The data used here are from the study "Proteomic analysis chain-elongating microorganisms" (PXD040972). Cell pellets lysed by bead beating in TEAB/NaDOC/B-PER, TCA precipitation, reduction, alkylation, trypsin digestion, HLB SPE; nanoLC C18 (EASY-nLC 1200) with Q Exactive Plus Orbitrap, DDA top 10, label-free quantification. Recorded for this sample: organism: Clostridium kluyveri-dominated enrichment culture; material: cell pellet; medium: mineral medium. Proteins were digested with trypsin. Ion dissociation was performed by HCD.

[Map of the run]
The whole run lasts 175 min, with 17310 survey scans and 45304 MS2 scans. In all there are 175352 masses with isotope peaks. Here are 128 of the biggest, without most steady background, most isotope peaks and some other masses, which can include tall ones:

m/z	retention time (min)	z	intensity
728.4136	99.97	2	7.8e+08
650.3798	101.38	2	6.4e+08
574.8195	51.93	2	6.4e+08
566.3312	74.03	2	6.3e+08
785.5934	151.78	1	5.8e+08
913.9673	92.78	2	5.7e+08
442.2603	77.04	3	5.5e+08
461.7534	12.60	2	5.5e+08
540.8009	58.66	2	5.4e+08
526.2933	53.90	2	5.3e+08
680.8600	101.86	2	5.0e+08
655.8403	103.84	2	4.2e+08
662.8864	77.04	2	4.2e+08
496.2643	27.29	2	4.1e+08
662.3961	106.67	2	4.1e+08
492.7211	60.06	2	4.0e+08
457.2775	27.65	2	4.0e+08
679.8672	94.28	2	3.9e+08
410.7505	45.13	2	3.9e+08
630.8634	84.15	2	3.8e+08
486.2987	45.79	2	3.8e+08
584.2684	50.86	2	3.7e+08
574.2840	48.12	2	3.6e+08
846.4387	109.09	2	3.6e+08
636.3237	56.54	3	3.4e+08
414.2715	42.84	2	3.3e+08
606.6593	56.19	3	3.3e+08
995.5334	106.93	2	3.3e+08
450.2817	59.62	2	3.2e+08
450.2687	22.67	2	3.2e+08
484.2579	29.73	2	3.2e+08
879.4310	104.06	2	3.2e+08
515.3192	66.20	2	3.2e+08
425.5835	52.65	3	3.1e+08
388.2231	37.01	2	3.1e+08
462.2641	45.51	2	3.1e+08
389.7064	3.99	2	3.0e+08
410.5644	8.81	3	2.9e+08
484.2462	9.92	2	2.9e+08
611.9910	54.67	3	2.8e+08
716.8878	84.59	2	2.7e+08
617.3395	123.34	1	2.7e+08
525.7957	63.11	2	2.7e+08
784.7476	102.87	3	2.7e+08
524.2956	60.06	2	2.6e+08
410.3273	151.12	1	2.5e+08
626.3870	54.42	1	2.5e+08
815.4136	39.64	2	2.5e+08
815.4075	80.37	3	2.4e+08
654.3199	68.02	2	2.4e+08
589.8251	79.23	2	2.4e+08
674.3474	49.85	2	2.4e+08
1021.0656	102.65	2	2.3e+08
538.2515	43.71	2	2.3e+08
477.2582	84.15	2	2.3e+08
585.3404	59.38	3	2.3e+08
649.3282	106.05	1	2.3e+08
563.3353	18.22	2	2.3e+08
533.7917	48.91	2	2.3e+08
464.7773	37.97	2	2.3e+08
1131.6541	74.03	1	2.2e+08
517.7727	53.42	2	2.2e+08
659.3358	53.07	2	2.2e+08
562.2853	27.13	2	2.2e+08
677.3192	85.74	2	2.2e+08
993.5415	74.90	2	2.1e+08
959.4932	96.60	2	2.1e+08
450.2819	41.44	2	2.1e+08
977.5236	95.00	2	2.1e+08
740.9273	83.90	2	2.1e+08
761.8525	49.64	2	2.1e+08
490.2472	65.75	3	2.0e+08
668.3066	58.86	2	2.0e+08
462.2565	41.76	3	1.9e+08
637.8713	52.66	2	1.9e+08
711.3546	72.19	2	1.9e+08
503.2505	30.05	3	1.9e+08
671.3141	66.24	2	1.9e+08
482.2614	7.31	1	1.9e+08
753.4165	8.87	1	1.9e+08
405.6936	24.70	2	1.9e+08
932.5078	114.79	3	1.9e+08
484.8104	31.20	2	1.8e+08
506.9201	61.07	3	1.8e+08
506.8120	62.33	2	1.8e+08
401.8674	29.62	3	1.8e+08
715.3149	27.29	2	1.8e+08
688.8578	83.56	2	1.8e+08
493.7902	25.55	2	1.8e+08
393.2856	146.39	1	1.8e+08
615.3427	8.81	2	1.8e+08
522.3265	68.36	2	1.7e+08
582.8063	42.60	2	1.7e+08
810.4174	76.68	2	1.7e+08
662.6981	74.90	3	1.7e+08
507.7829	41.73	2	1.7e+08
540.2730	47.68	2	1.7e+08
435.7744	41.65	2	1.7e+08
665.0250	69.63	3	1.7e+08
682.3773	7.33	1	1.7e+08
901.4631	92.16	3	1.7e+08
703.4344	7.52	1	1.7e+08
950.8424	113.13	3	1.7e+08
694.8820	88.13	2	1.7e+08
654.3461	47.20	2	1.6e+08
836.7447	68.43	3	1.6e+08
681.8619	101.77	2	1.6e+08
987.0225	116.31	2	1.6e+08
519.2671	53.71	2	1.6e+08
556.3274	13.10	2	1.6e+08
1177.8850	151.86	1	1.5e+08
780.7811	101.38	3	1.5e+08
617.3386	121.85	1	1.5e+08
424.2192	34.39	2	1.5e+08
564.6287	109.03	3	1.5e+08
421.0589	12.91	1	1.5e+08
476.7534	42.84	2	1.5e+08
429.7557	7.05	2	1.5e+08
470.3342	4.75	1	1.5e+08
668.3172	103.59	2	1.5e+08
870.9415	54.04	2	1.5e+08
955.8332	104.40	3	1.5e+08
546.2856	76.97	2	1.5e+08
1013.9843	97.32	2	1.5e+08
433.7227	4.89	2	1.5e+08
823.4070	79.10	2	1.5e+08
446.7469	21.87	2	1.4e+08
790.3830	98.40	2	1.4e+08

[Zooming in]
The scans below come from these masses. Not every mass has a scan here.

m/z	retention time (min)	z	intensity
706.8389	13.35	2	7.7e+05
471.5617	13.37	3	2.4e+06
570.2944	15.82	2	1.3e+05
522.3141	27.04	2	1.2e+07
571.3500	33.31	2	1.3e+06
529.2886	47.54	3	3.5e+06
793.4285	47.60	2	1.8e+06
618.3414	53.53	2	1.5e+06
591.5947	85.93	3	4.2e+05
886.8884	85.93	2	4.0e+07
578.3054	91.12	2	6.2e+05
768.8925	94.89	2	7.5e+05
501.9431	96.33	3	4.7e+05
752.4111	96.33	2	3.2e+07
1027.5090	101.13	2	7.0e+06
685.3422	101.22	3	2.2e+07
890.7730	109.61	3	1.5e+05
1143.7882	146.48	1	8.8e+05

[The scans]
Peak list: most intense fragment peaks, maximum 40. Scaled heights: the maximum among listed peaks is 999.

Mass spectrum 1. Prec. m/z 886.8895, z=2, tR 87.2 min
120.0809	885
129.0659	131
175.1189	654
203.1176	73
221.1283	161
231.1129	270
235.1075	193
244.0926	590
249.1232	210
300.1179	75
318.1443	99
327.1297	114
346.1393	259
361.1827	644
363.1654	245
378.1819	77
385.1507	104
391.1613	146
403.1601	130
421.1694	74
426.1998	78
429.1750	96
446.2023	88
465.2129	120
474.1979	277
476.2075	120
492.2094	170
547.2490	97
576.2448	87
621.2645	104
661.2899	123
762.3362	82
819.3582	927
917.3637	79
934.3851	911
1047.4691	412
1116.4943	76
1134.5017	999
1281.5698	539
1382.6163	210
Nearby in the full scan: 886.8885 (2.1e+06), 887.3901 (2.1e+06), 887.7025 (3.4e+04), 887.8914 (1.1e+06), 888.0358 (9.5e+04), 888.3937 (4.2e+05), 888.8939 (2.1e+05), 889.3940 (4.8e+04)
Marked peaks:
* 120.0809 = F immonium
* 129.0659 = b2+
* 175.1189 = y1+
* 221.1283 = int. FT-CO
* 231.1129 = int. FT-H2O
* 235.1075 = int. FS
* 244.0926 = b3+
* 249.1232 = int. FT
* 361.1827 = y3+
* 363.1654 = a4+
* 391.1613 = b4+
* 421.1694 = int. GDFT
* 474.1979 = b5-H2O+
* 476.2075 = y4+
* 492.2094 = b5+
* 547.2490 = y5+
* 621.2645 = b6-H2O+
* 661.2899 = y6+
* 762.3362 = y7+
* 819.3582 = y8+
* 917.3637 = y9-NH3+
* 934.3851 = y9+
* 1047.4691 = y10+
* 1116.4943 = y11-H2O+
* 1134.5017 = y11+
* 1281.5698 = y12+
* 1382.6163 = y13+
Top hit: AGDFTFSIDGTNADADR [near certain]

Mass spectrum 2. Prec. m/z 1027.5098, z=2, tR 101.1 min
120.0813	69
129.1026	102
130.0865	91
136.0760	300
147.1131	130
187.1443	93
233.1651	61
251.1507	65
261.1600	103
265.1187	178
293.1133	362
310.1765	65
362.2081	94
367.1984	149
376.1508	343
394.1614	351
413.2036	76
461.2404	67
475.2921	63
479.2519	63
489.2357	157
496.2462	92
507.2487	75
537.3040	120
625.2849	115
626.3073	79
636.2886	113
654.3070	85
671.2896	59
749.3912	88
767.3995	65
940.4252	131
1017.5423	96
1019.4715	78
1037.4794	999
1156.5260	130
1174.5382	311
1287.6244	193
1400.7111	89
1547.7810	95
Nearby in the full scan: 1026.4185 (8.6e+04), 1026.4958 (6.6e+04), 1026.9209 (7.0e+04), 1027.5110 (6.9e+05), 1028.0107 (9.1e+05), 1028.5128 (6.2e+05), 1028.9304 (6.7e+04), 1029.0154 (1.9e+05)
Marked peaks:
* 120.0813 = F immonium
* 129.1026 = y1-H2O+
* 130.0865 = y1-NH3+
* 136.0760 = Y immonium
* 147.1131 = y1+
* 233.1651 = int. IF-CO
* 251.1507 = int. LH
* 261.1600 = int. IF
* 265.1187 = a2+
* 293.1133 = b2+
* 310.1765 = y2+
* 362.2081 = int. TIF
* 367.1984 = y3+
* 376.1508 = b3-H2O+
* 394.1614 = b3+
* 413.2036 = int. PSLD
* 475.2921 = int. TIFI
* 479.2519 = a4+
* 489.2357 = b4-H2O+
* 496.2462 = y4+
* 507.2487 = b4+
* 625.2849 = y5+
* 671.2896 = int. PSLDEE
* 749.3912 = b6-H2O+
* 767.3995 = b6+
* 940.4252 = y8+
* 1017.5423 = b8+
* 1019.4715 = y9-H2O+
* 1037.4794 = y9+
* 1156.5260 = y10-H2O+
* 1174.5382 = y10+
* 1287.6244 = y11+
* 1400.7111 = y12+
* 1547.7810 = y13+
Top hit: YETIFILHPSLDEEGYK [near certain]

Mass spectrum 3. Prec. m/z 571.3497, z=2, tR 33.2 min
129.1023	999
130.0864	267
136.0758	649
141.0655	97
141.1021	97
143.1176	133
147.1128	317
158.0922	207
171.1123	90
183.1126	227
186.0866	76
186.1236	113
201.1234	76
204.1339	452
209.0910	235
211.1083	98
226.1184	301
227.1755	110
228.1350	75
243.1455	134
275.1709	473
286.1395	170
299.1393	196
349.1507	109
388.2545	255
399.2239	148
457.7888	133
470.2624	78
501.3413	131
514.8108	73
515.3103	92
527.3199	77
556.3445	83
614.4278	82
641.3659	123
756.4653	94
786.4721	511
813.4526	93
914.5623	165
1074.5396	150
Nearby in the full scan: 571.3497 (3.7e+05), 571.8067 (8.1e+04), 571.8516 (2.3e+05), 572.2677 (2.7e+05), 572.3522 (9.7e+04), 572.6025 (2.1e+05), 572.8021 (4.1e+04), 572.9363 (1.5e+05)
Marked peaks:
* 129.1023 = y1-H2O+
* 130.0864 = y1-NH3+
* 147.1128 = y1+
* 186.1236 = y2-H2O+
* 204.1339 = y2+
* 211.1083 = b2-NH3+
* 228.1350 = b2+
* 275.1709 = y3+
* 286.1395 = int. GDI
* 388.2545 = y4+
* 399.2239 = int. GDII
* 457.7888 = y9++
* 501.3413 = y5+
* 514.8108 = y10++
* 515.3103 = y10++ iso1
* 614.4278 = y6+
* 641.3659 = b6+
* 786.4721 = y8+
* 914.5623 = y9+
Top hit: INKGDIIIAGK [near certain]

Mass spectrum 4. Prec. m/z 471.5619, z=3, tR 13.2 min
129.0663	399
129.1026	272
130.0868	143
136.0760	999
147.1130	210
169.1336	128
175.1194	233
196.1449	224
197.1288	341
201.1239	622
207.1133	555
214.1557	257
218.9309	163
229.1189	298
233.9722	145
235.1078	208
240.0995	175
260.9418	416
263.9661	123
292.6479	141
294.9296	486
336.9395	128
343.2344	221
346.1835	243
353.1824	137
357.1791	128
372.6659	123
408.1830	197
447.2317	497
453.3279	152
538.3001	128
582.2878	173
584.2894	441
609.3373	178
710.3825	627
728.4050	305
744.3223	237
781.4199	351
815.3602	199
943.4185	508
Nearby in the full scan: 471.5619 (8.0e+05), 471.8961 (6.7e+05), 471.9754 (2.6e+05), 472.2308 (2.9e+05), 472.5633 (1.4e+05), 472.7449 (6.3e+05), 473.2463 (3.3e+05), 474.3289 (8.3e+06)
Marked peaks:
* 175.1194 = y1+
* 201.1239 = a2+
* 229.1189 = b2+
* 292.6479 = y5++
* 346.1835 = y3+
* 357.1791 = b3+
* 372.6659 = y6++
* 408.1830 = y7++
* 447.2317 = y4+
* 584.2894 = y5+
* 744.3223 = y6+
* 815.3602 = y7+
* 943.4185 = y9+
Top hit: VEQIGAAC(+57.02)HTGNR [near certain]

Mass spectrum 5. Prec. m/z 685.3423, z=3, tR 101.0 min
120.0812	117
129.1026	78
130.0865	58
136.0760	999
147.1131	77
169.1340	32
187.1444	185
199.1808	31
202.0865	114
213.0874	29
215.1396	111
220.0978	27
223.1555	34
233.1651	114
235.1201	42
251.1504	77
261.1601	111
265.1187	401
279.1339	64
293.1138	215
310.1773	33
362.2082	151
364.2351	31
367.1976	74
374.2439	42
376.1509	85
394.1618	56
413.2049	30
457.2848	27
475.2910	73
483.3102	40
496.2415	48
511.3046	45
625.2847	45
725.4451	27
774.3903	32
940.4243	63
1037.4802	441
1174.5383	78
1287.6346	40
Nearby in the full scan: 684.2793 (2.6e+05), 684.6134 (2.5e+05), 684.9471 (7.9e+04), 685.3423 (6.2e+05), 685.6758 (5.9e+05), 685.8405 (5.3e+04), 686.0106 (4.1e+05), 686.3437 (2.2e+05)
The same neutral mass as scan 2, at another charge and at about the same time. Shared peaks include scan 2's y2+, y3+, y4+, y5+, y8+, y9+, y10+ and y11+.
Marked peaks:
* 120.0812 = F immonium
* 129.1026 = y1-H2O+
* 130.0865 = y1-NH3+
* 136.0760 = Y immonium
* 147.1131 = y1+
* 187.1444 = int. TI-CO
* 215.1396 = int. TI
* 223.1555 = int. LH-CO
* 233.1651 = int. IF-CO
* 235.1201 = int. HP
* 251.1504 = int. LH
* 261.1601 = int. IF
* 265.1187 = a2+
* 293.1138 = b2+
* 310.1773 = y2+
* 362.2082 = int. TIF
* 364.2351 = int. ILH
* 367.1976 = y3+
* 374.2439 = int. IFI
* 376.1509 = b3-H2O+
* 394.1618 = b3+
* 413.2049 = int. PSLD
* 475.2910 = int. TIFI
* 496.2415 = y4+
* 511.3046 = int. FILH
* 625.2847 = y5+
* 774.3903 = y13++
* 940.4243 = y8+
* 1037.4802 = y9+
* 1174.5383 = y10+
* 1287.6346 = y11+
Top hit: YETIFILHPSLDEEGYK [near certain]

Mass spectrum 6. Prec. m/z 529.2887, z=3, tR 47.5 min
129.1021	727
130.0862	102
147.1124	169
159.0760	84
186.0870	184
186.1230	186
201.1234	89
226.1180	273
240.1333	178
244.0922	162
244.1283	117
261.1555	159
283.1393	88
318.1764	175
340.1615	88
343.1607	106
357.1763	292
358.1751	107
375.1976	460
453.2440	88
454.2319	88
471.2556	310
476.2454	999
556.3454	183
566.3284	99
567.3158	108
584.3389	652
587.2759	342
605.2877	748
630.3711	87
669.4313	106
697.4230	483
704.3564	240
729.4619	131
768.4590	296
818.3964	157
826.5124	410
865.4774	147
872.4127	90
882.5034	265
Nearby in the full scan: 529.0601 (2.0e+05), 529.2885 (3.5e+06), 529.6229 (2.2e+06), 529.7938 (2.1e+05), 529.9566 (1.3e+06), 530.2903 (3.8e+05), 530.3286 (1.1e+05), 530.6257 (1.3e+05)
Marked peaks:
* 129.1021 = y1-H2O+
* 130.0862 = y1-NH3+
* 147.1124 = y1+
* 159.0760 = int. TG
* 186.0870 = int. AN
* 244.0922 = int. NE
* 244.1283 = y2-NH3+
* 261.1555 = y2+
* 318.1764 = y3+
* 343.1607 = int. VNE
* 357.1763 = int. NEI
* 358.1751 = y4-NH3+
* 375.1976 = y4+
* 453.2440 = b4-H2O+
* 454.2319 = b4-NH3+
* 471.2556 = b4+
* 476.2454 = y5+
* 556.3454 = a5+
* 566.3284 = b5-H2O+
* 567.3158 = b5-NH3+
* 584.3389 = b5+
* 587.2759 = y6-H2O+
* 605.2877 = y6+
* 669.4313 = a6+
* 697.4230 = b6+
* 704.3564 = y7+
* 768.4590 = b7+
* 818.3964 = y8+
* 865.4774 = b8-NH3+
* 872.4127 = y9-NH3+
* 882.5034 = b8+
Top hit: KVNEILANVETGGNK [near certain]

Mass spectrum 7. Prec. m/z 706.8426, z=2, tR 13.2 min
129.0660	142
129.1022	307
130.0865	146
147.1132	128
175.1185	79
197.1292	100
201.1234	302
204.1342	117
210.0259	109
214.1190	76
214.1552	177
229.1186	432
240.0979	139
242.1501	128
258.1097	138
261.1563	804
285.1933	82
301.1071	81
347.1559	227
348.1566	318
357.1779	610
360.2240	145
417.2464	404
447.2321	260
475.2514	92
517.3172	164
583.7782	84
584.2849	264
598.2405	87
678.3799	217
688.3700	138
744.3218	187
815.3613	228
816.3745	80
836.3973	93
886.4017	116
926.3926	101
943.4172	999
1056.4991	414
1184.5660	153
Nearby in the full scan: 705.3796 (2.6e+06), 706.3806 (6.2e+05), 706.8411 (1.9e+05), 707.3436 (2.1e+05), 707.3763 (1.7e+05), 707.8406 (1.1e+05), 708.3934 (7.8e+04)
The same neutral mass as scan 4, at another charge and at about the same time. The peaks in common include that scan's b2+, b3+, y1+, y4+, y5+, y6+, y7+ and y9+.
Marked peaks:
* 129.0660 = int. GA
* 175.1185 = y1+
* 201.1234 = a2+
* 214.1552 = int. QI-CO
* 229.1186 = b2+
* 240.0979 = int. EQ-H2O
* 242.1501 = int. QI
* 258.1097 = int. EQ
* 357.1779 = b3+
* 447.2321 = y4+
* 583.7782 = y11-H2O++
* 584.2849 = y5+
* 744.3218 = y6+
* 815.3613 = y7+
* 886.4017 = y8+
* 926.3926 = y9-NH3+
* 943.4172 = y9+
* 1056.4991 = y10+
* 1184.5660 = y11+
Top hit: VEQIGAAC(+57.02)HTGNR [very likely]

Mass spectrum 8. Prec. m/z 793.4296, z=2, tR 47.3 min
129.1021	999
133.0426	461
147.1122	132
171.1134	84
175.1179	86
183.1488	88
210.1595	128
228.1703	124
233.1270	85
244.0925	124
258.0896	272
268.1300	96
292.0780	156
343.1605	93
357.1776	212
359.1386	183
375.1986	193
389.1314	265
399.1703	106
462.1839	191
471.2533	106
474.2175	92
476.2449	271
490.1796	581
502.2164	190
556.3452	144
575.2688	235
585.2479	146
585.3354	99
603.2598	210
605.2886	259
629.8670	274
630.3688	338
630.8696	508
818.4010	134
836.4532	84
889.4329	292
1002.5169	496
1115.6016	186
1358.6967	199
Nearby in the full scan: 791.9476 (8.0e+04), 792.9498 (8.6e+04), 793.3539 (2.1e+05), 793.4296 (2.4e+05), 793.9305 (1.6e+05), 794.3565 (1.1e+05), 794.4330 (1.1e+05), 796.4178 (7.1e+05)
Same neutral mass as scan 6, at another charge and at about the same time. Shared peaks include scan 6's b4+, y1+, y4+, y5+, y6+ and y8+.
Marked peaks:
* 129.1021 = y1-H2O+
* 147.1122 = y1+
* 210.1595 = b2-H2O+
* 228.1703 = b2+
* 343.1605 = int. VNE
* 357.1776 = int. NEI
* 375.1986 = y4+
* 471.2533 = b4+
* 476.2449 = y5+
* 605.2886 = y6+
* 818.4010 = y8+
* 889.4329 = y9+
* 1002.5169 = y10+
* 1115.6016 = y11+
* 1358.6967 = y13+
Top hit: KVNEILANVETGGNK [near certain]

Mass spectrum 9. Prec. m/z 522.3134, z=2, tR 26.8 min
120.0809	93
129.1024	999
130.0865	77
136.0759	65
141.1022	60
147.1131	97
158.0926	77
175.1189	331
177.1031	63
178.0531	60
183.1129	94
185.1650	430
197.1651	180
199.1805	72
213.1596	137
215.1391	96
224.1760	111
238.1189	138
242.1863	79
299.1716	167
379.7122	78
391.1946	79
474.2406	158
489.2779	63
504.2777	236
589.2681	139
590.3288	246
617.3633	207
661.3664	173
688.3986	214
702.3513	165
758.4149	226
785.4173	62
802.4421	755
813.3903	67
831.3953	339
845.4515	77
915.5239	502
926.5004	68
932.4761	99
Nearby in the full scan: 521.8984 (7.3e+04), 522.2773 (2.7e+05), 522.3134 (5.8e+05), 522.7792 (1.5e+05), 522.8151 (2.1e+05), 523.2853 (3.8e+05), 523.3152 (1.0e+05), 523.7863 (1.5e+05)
Marked peaks:
* 158.0926 = y1-NH3+
* 175.1189 = y1+
* 224.1760 = b2-H2O+
* 242.1863 = b2+
* 299.1716 = int. LNA
* 391.1946 = y3+
* 504.2777 = y4+
* 617.3633 = y5+
* 688.3986 = y6+
* 785.4173 = y7-NH3+
* 802.4421 = y7+
* 915.5239 = y8+
Top hit: KLNAIISER [near certain]

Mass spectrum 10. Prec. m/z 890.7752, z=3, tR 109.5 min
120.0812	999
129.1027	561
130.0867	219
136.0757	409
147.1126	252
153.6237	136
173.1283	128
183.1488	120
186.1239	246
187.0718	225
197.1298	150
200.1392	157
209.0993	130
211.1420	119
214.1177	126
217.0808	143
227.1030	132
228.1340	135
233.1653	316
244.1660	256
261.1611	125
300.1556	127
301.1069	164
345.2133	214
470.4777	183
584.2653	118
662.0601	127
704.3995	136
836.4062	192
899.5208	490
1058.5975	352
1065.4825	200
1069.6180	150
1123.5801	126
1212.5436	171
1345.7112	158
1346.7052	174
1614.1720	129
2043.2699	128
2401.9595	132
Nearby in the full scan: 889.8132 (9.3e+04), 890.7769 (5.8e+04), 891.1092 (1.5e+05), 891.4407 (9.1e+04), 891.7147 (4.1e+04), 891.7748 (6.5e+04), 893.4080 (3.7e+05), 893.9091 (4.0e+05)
Marked peaks:
* 120.0812 = F immonium
* 129.1027 = y1-H2O+
* 130.0867 = y1-NH3+
* 147.1126 = y1+
* 186.1239 = b3-H2O++
* 187.0718 = int. GE
* 200.1392 = int. NI-CO
* 227.1030 = int. PE
* 228.1340 = int. NI
* 233.1653 = a2+
* 244.1660 = y2+
* 261.1611 = b2+
* 300.1556 = int. IAD
* 345.2133 = y3+
* 1058.5975 = y9+
* 1065.4825 = b9+
* 1212.5436 = b10+
* 1345.7112 = y12+
* 1346.7052 = y12+ iso1
Top hit: FIKGEC(+57.02)DTNFIADTPELFNITPK [very likely]

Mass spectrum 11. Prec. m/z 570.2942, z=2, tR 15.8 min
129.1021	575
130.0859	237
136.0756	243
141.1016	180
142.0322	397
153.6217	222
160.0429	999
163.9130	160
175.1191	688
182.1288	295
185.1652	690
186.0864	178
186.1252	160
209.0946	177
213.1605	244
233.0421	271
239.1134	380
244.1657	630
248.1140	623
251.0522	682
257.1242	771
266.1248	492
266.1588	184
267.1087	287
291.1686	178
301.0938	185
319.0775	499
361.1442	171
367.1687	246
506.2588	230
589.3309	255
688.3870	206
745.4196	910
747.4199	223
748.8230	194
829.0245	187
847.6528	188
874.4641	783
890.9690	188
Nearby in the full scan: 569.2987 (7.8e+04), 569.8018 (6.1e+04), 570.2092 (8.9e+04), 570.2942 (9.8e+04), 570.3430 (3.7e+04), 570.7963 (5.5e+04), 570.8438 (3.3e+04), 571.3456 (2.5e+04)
Marked peaks:
* 175.1191 = y1+
* 248.1140 = b3-H2O+
* 266.1248 = b3+
* 589.3309 = y5+
* 745.4196 = y7+
* 874.4641 = y8+
Top hit: GAHEGVLVSDR [near certain]

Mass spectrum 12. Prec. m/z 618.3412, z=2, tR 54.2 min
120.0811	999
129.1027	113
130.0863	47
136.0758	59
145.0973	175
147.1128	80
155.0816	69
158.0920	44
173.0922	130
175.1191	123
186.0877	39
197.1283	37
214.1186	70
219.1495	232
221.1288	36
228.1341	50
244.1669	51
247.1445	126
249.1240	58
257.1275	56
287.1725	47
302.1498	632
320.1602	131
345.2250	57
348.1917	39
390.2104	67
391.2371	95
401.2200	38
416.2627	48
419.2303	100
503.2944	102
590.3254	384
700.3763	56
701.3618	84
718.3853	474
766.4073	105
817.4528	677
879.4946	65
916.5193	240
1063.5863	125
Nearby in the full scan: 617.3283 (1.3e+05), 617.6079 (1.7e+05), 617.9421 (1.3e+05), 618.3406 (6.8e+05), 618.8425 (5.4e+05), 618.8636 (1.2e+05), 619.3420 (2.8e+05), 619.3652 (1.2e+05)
Marked peaks:
* 120.0811 = F immonium
* 145.0973 = a2+
* 155.0816 = b2-H2O+
* 158.0920 = y1-NH3+
* 173.0922 = b2+
* 175.1191 = y1+
* 219.1495 = int. FV-CO
* 221.1288 = int. TF-CO
* 228.1341 = int. VQ
* 247.1445 = int. FV
* 249.1240 = int. TF
* 302.1498 = b3-H2O+
* 320.1602 = b3+
* 345.2250 = y3+
* 348.1917 = int. TFV
* 391.2371 = a4+
* 401.2200 = b4-H2O+
* 416.2627 = y4+
* 419.2303 = b4+
* 503.2944 = y5+
* 590.3254 = y6+
* 700.3763 = y7-H2O+
* 701.3618 = y7-NH3+
* 718.3853 = y7+
* 817.4528 = y8+
* 916.5193 = y9+
* 1063.5863 = y10+
Top hit: ATFVVQSSAGLR [near certain]

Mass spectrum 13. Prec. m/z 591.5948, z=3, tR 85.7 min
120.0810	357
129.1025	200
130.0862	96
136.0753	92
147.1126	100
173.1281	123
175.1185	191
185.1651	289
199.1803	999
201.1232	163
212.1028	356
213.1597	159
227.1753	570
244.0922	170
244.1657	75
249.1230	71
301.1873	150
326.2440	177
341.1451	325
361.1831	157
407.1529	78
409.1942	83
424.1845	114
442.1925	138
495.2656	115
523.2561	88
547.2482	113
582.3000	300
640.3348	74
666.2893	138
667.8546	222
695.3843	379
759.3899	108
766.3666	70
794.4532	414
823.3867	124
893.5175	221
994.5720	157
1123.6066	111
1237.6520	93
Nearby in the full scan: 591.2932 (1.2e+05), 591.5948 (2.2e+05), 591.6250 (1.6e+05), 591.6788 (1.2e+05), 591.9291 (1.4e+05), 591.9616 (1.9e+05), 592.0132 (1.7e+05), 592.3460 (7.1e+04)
The same neutral mass as scan 1, at another charge, but 2 min earlier. Recurring here: that scan's b3+, y1+, y3+ and y5+.
Marked peaks:
* 120.0810 = F immonium
* 175.1185 = y1+
* 244.0922 = b3+
* 361.1831 = y3+
* 547.2482 = y5+
Top hit: AGDFTFSIDGTNADADR [very likely]
Probable co-eluting peptide: IIVLPNETVVLSGHGPK (3+, m/z 591.68): y1+ 147.1126, b2+ 227.1753, y2+ 244.1657, y3+ 301.1873, b3+ 326.2440, y5+ 495.2656, y6+ 582.3000, y7+ 695.3843, y8+ 794.4532, y9+ 893.5175, y10+ 994.5720, y11+ 1123.6066, y12+ 1237.6520

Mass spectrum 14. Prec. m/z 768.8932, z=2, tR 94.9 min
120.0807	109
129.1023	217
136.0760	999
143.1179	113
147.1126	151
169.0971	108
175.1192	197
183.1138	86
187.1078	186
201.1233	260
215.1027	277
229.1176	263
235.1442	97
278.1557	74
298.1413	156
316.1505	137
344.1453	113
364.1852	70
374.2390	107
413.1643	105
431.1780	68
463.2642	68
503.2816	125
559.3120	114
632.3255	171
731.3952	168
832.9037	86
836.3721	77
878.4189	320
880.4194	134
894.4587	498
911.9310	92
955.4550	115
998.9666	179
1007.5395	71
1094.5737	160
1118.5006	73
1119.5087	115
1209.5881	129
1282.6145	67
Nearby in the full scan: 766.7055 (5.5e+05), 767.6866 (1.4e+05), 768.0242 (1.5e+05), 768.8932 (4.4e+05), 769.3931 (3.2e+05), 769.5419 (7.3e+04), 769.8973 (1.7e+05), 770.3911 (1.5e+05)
Marked peaks:
* 129.1023 = y1-H2O+
* 136.0760 = Y immonium
* 147.1126 = y1+
* 183.1138 = int. SI-H2O
* 187.1078 = a2+
* 201.1233 = int. SI
* 215.1027 = b2+
* 229.1176 = int. DL
* 298.1413 = int. LDS-H2O
* 316.1505 = int. LDS
* 344.1453 = int. DLD
* 364.1852 = int. SIY
* 374.2390 = y3+
* 431.1780 = int. DLDS
* 503.2816 = y4+
* 632.3255 = y5+
* 731.3952 = y6+
* 894.4587 = y7+
* 1007.5395 = y8+
* 1094.5737 = y9+
* 1209.5881 = y10+
Top hit: VDLDSIYVEENLK [near certain]

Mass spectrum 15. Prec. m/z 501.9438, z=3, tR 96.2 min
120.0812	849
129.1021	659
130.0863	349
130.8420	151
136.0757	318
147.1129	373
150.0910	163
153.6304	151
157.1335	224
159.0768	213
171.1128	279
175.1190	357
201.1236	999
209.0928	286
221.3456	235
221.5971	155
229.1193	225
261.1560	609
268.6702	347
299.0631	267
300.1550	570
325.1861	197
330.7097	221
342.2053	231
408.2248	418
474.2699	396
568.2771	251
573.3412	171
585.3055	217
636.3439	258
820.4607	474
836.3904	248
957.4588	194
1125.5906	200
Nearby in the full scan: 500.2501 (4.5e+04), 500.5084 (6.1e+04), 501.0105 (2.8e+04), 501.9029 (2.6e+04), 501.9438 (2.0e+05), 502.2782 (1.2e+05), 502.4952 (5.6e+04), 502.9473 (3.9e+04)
Marked peaks:
* 120.0812 = F immonium
* 129.1021 = y1-H2O+
* 130.0863 = y1-NH3+
* 147.1129 = y1+
* 171.1128 = b2+
* 261.1560 = y2+
* 300.1550 = int. ALD
* 325.1861 = b4-H2O+
* 342.2053 = int. LDL
* 408.2248 = y3+
* 568.2771 = b6-NH3+
* 585.3055 = b6+
* 820.4607 = y7+
Top hit: IGTANQVALDLFNK [near certain]

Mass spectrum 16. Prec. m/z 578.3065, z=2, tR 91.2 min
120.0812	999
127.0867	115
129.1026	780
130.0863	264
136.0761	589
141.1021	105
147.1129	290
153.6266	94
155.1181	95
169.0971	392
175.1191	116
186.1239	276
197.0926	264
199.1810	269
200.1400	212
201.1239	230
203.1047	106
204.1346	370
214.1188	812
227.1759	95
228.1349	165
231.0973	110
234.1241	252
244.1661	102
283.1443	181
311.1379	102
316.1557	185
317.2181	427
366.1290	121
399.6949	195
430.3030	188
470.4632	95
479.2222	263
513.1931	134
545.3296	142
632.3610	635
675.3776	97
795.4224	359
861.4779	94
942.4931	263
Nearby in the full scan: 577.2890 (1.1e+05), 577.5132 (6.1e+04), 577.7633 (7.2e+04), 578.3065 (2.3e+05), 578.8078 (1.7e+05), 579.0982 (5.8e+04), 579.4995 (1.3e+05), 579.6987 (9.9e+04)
Marked peaks:
* 120.0812 = F immonium
* 129.1026 = y1-H2O+
* 130.0863 = y1-NH3+
* 136.0761 = Y immonium
* 147.1129 = y1+
* 186.1239 = a2+
* 197.0926 = b2-NH3+
* 199.1810 = int. IL-CO
* 204.1346 = y2+
* 214.1188 = b2+
* 227.1759 = int. IL
* 283.1443 = int. FY-CO
* 311.1379 = int. FY
* 317.2181 = y3+
* 366.1290 = int. YSD
* 430.3030 = y4+
* 545.3296 = y5+
* 632.3610 = y6+
* 795.4224 = y7+
* 942.4931 = y8+
Top hit: VNFYSDILGK [near certain]

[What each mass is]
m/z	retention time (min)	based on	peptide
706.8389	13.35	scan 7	VEQIGAAC(+57.02)HTGNR
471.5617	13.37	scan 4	VEQIGAAC(+57.02)HTGNR
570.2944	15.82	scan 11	GAHEGVLVSDR
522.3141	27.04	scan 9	KLNAIISER
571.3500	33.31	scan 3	INKGDIIIAGK
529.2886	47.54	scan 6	KVNEILANVETGGNK
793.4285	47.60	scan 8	KVNEILANVETGGNK
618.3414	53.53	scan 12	ATFVVQSSAGLR
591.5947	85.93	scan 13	AGDFTFSIDGTNADADR
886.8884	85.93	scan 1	AGDFTFSIDGTNADADR
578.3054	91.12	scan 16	VNFYSDILGK
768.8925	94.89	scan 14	VDLDSIYVEENLK
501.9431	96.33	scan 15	IGTANQVALDLFNK
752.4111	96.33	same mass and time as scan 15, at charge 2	IGTANQVALDLFNK
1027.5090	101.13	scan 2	YETIFILHPSLDEEGYK
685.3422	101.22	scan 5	YETIFILHPSLDEEGYK
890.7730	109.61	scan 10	FIKGEC(+57.02)DTNFIADTPELFNITPK
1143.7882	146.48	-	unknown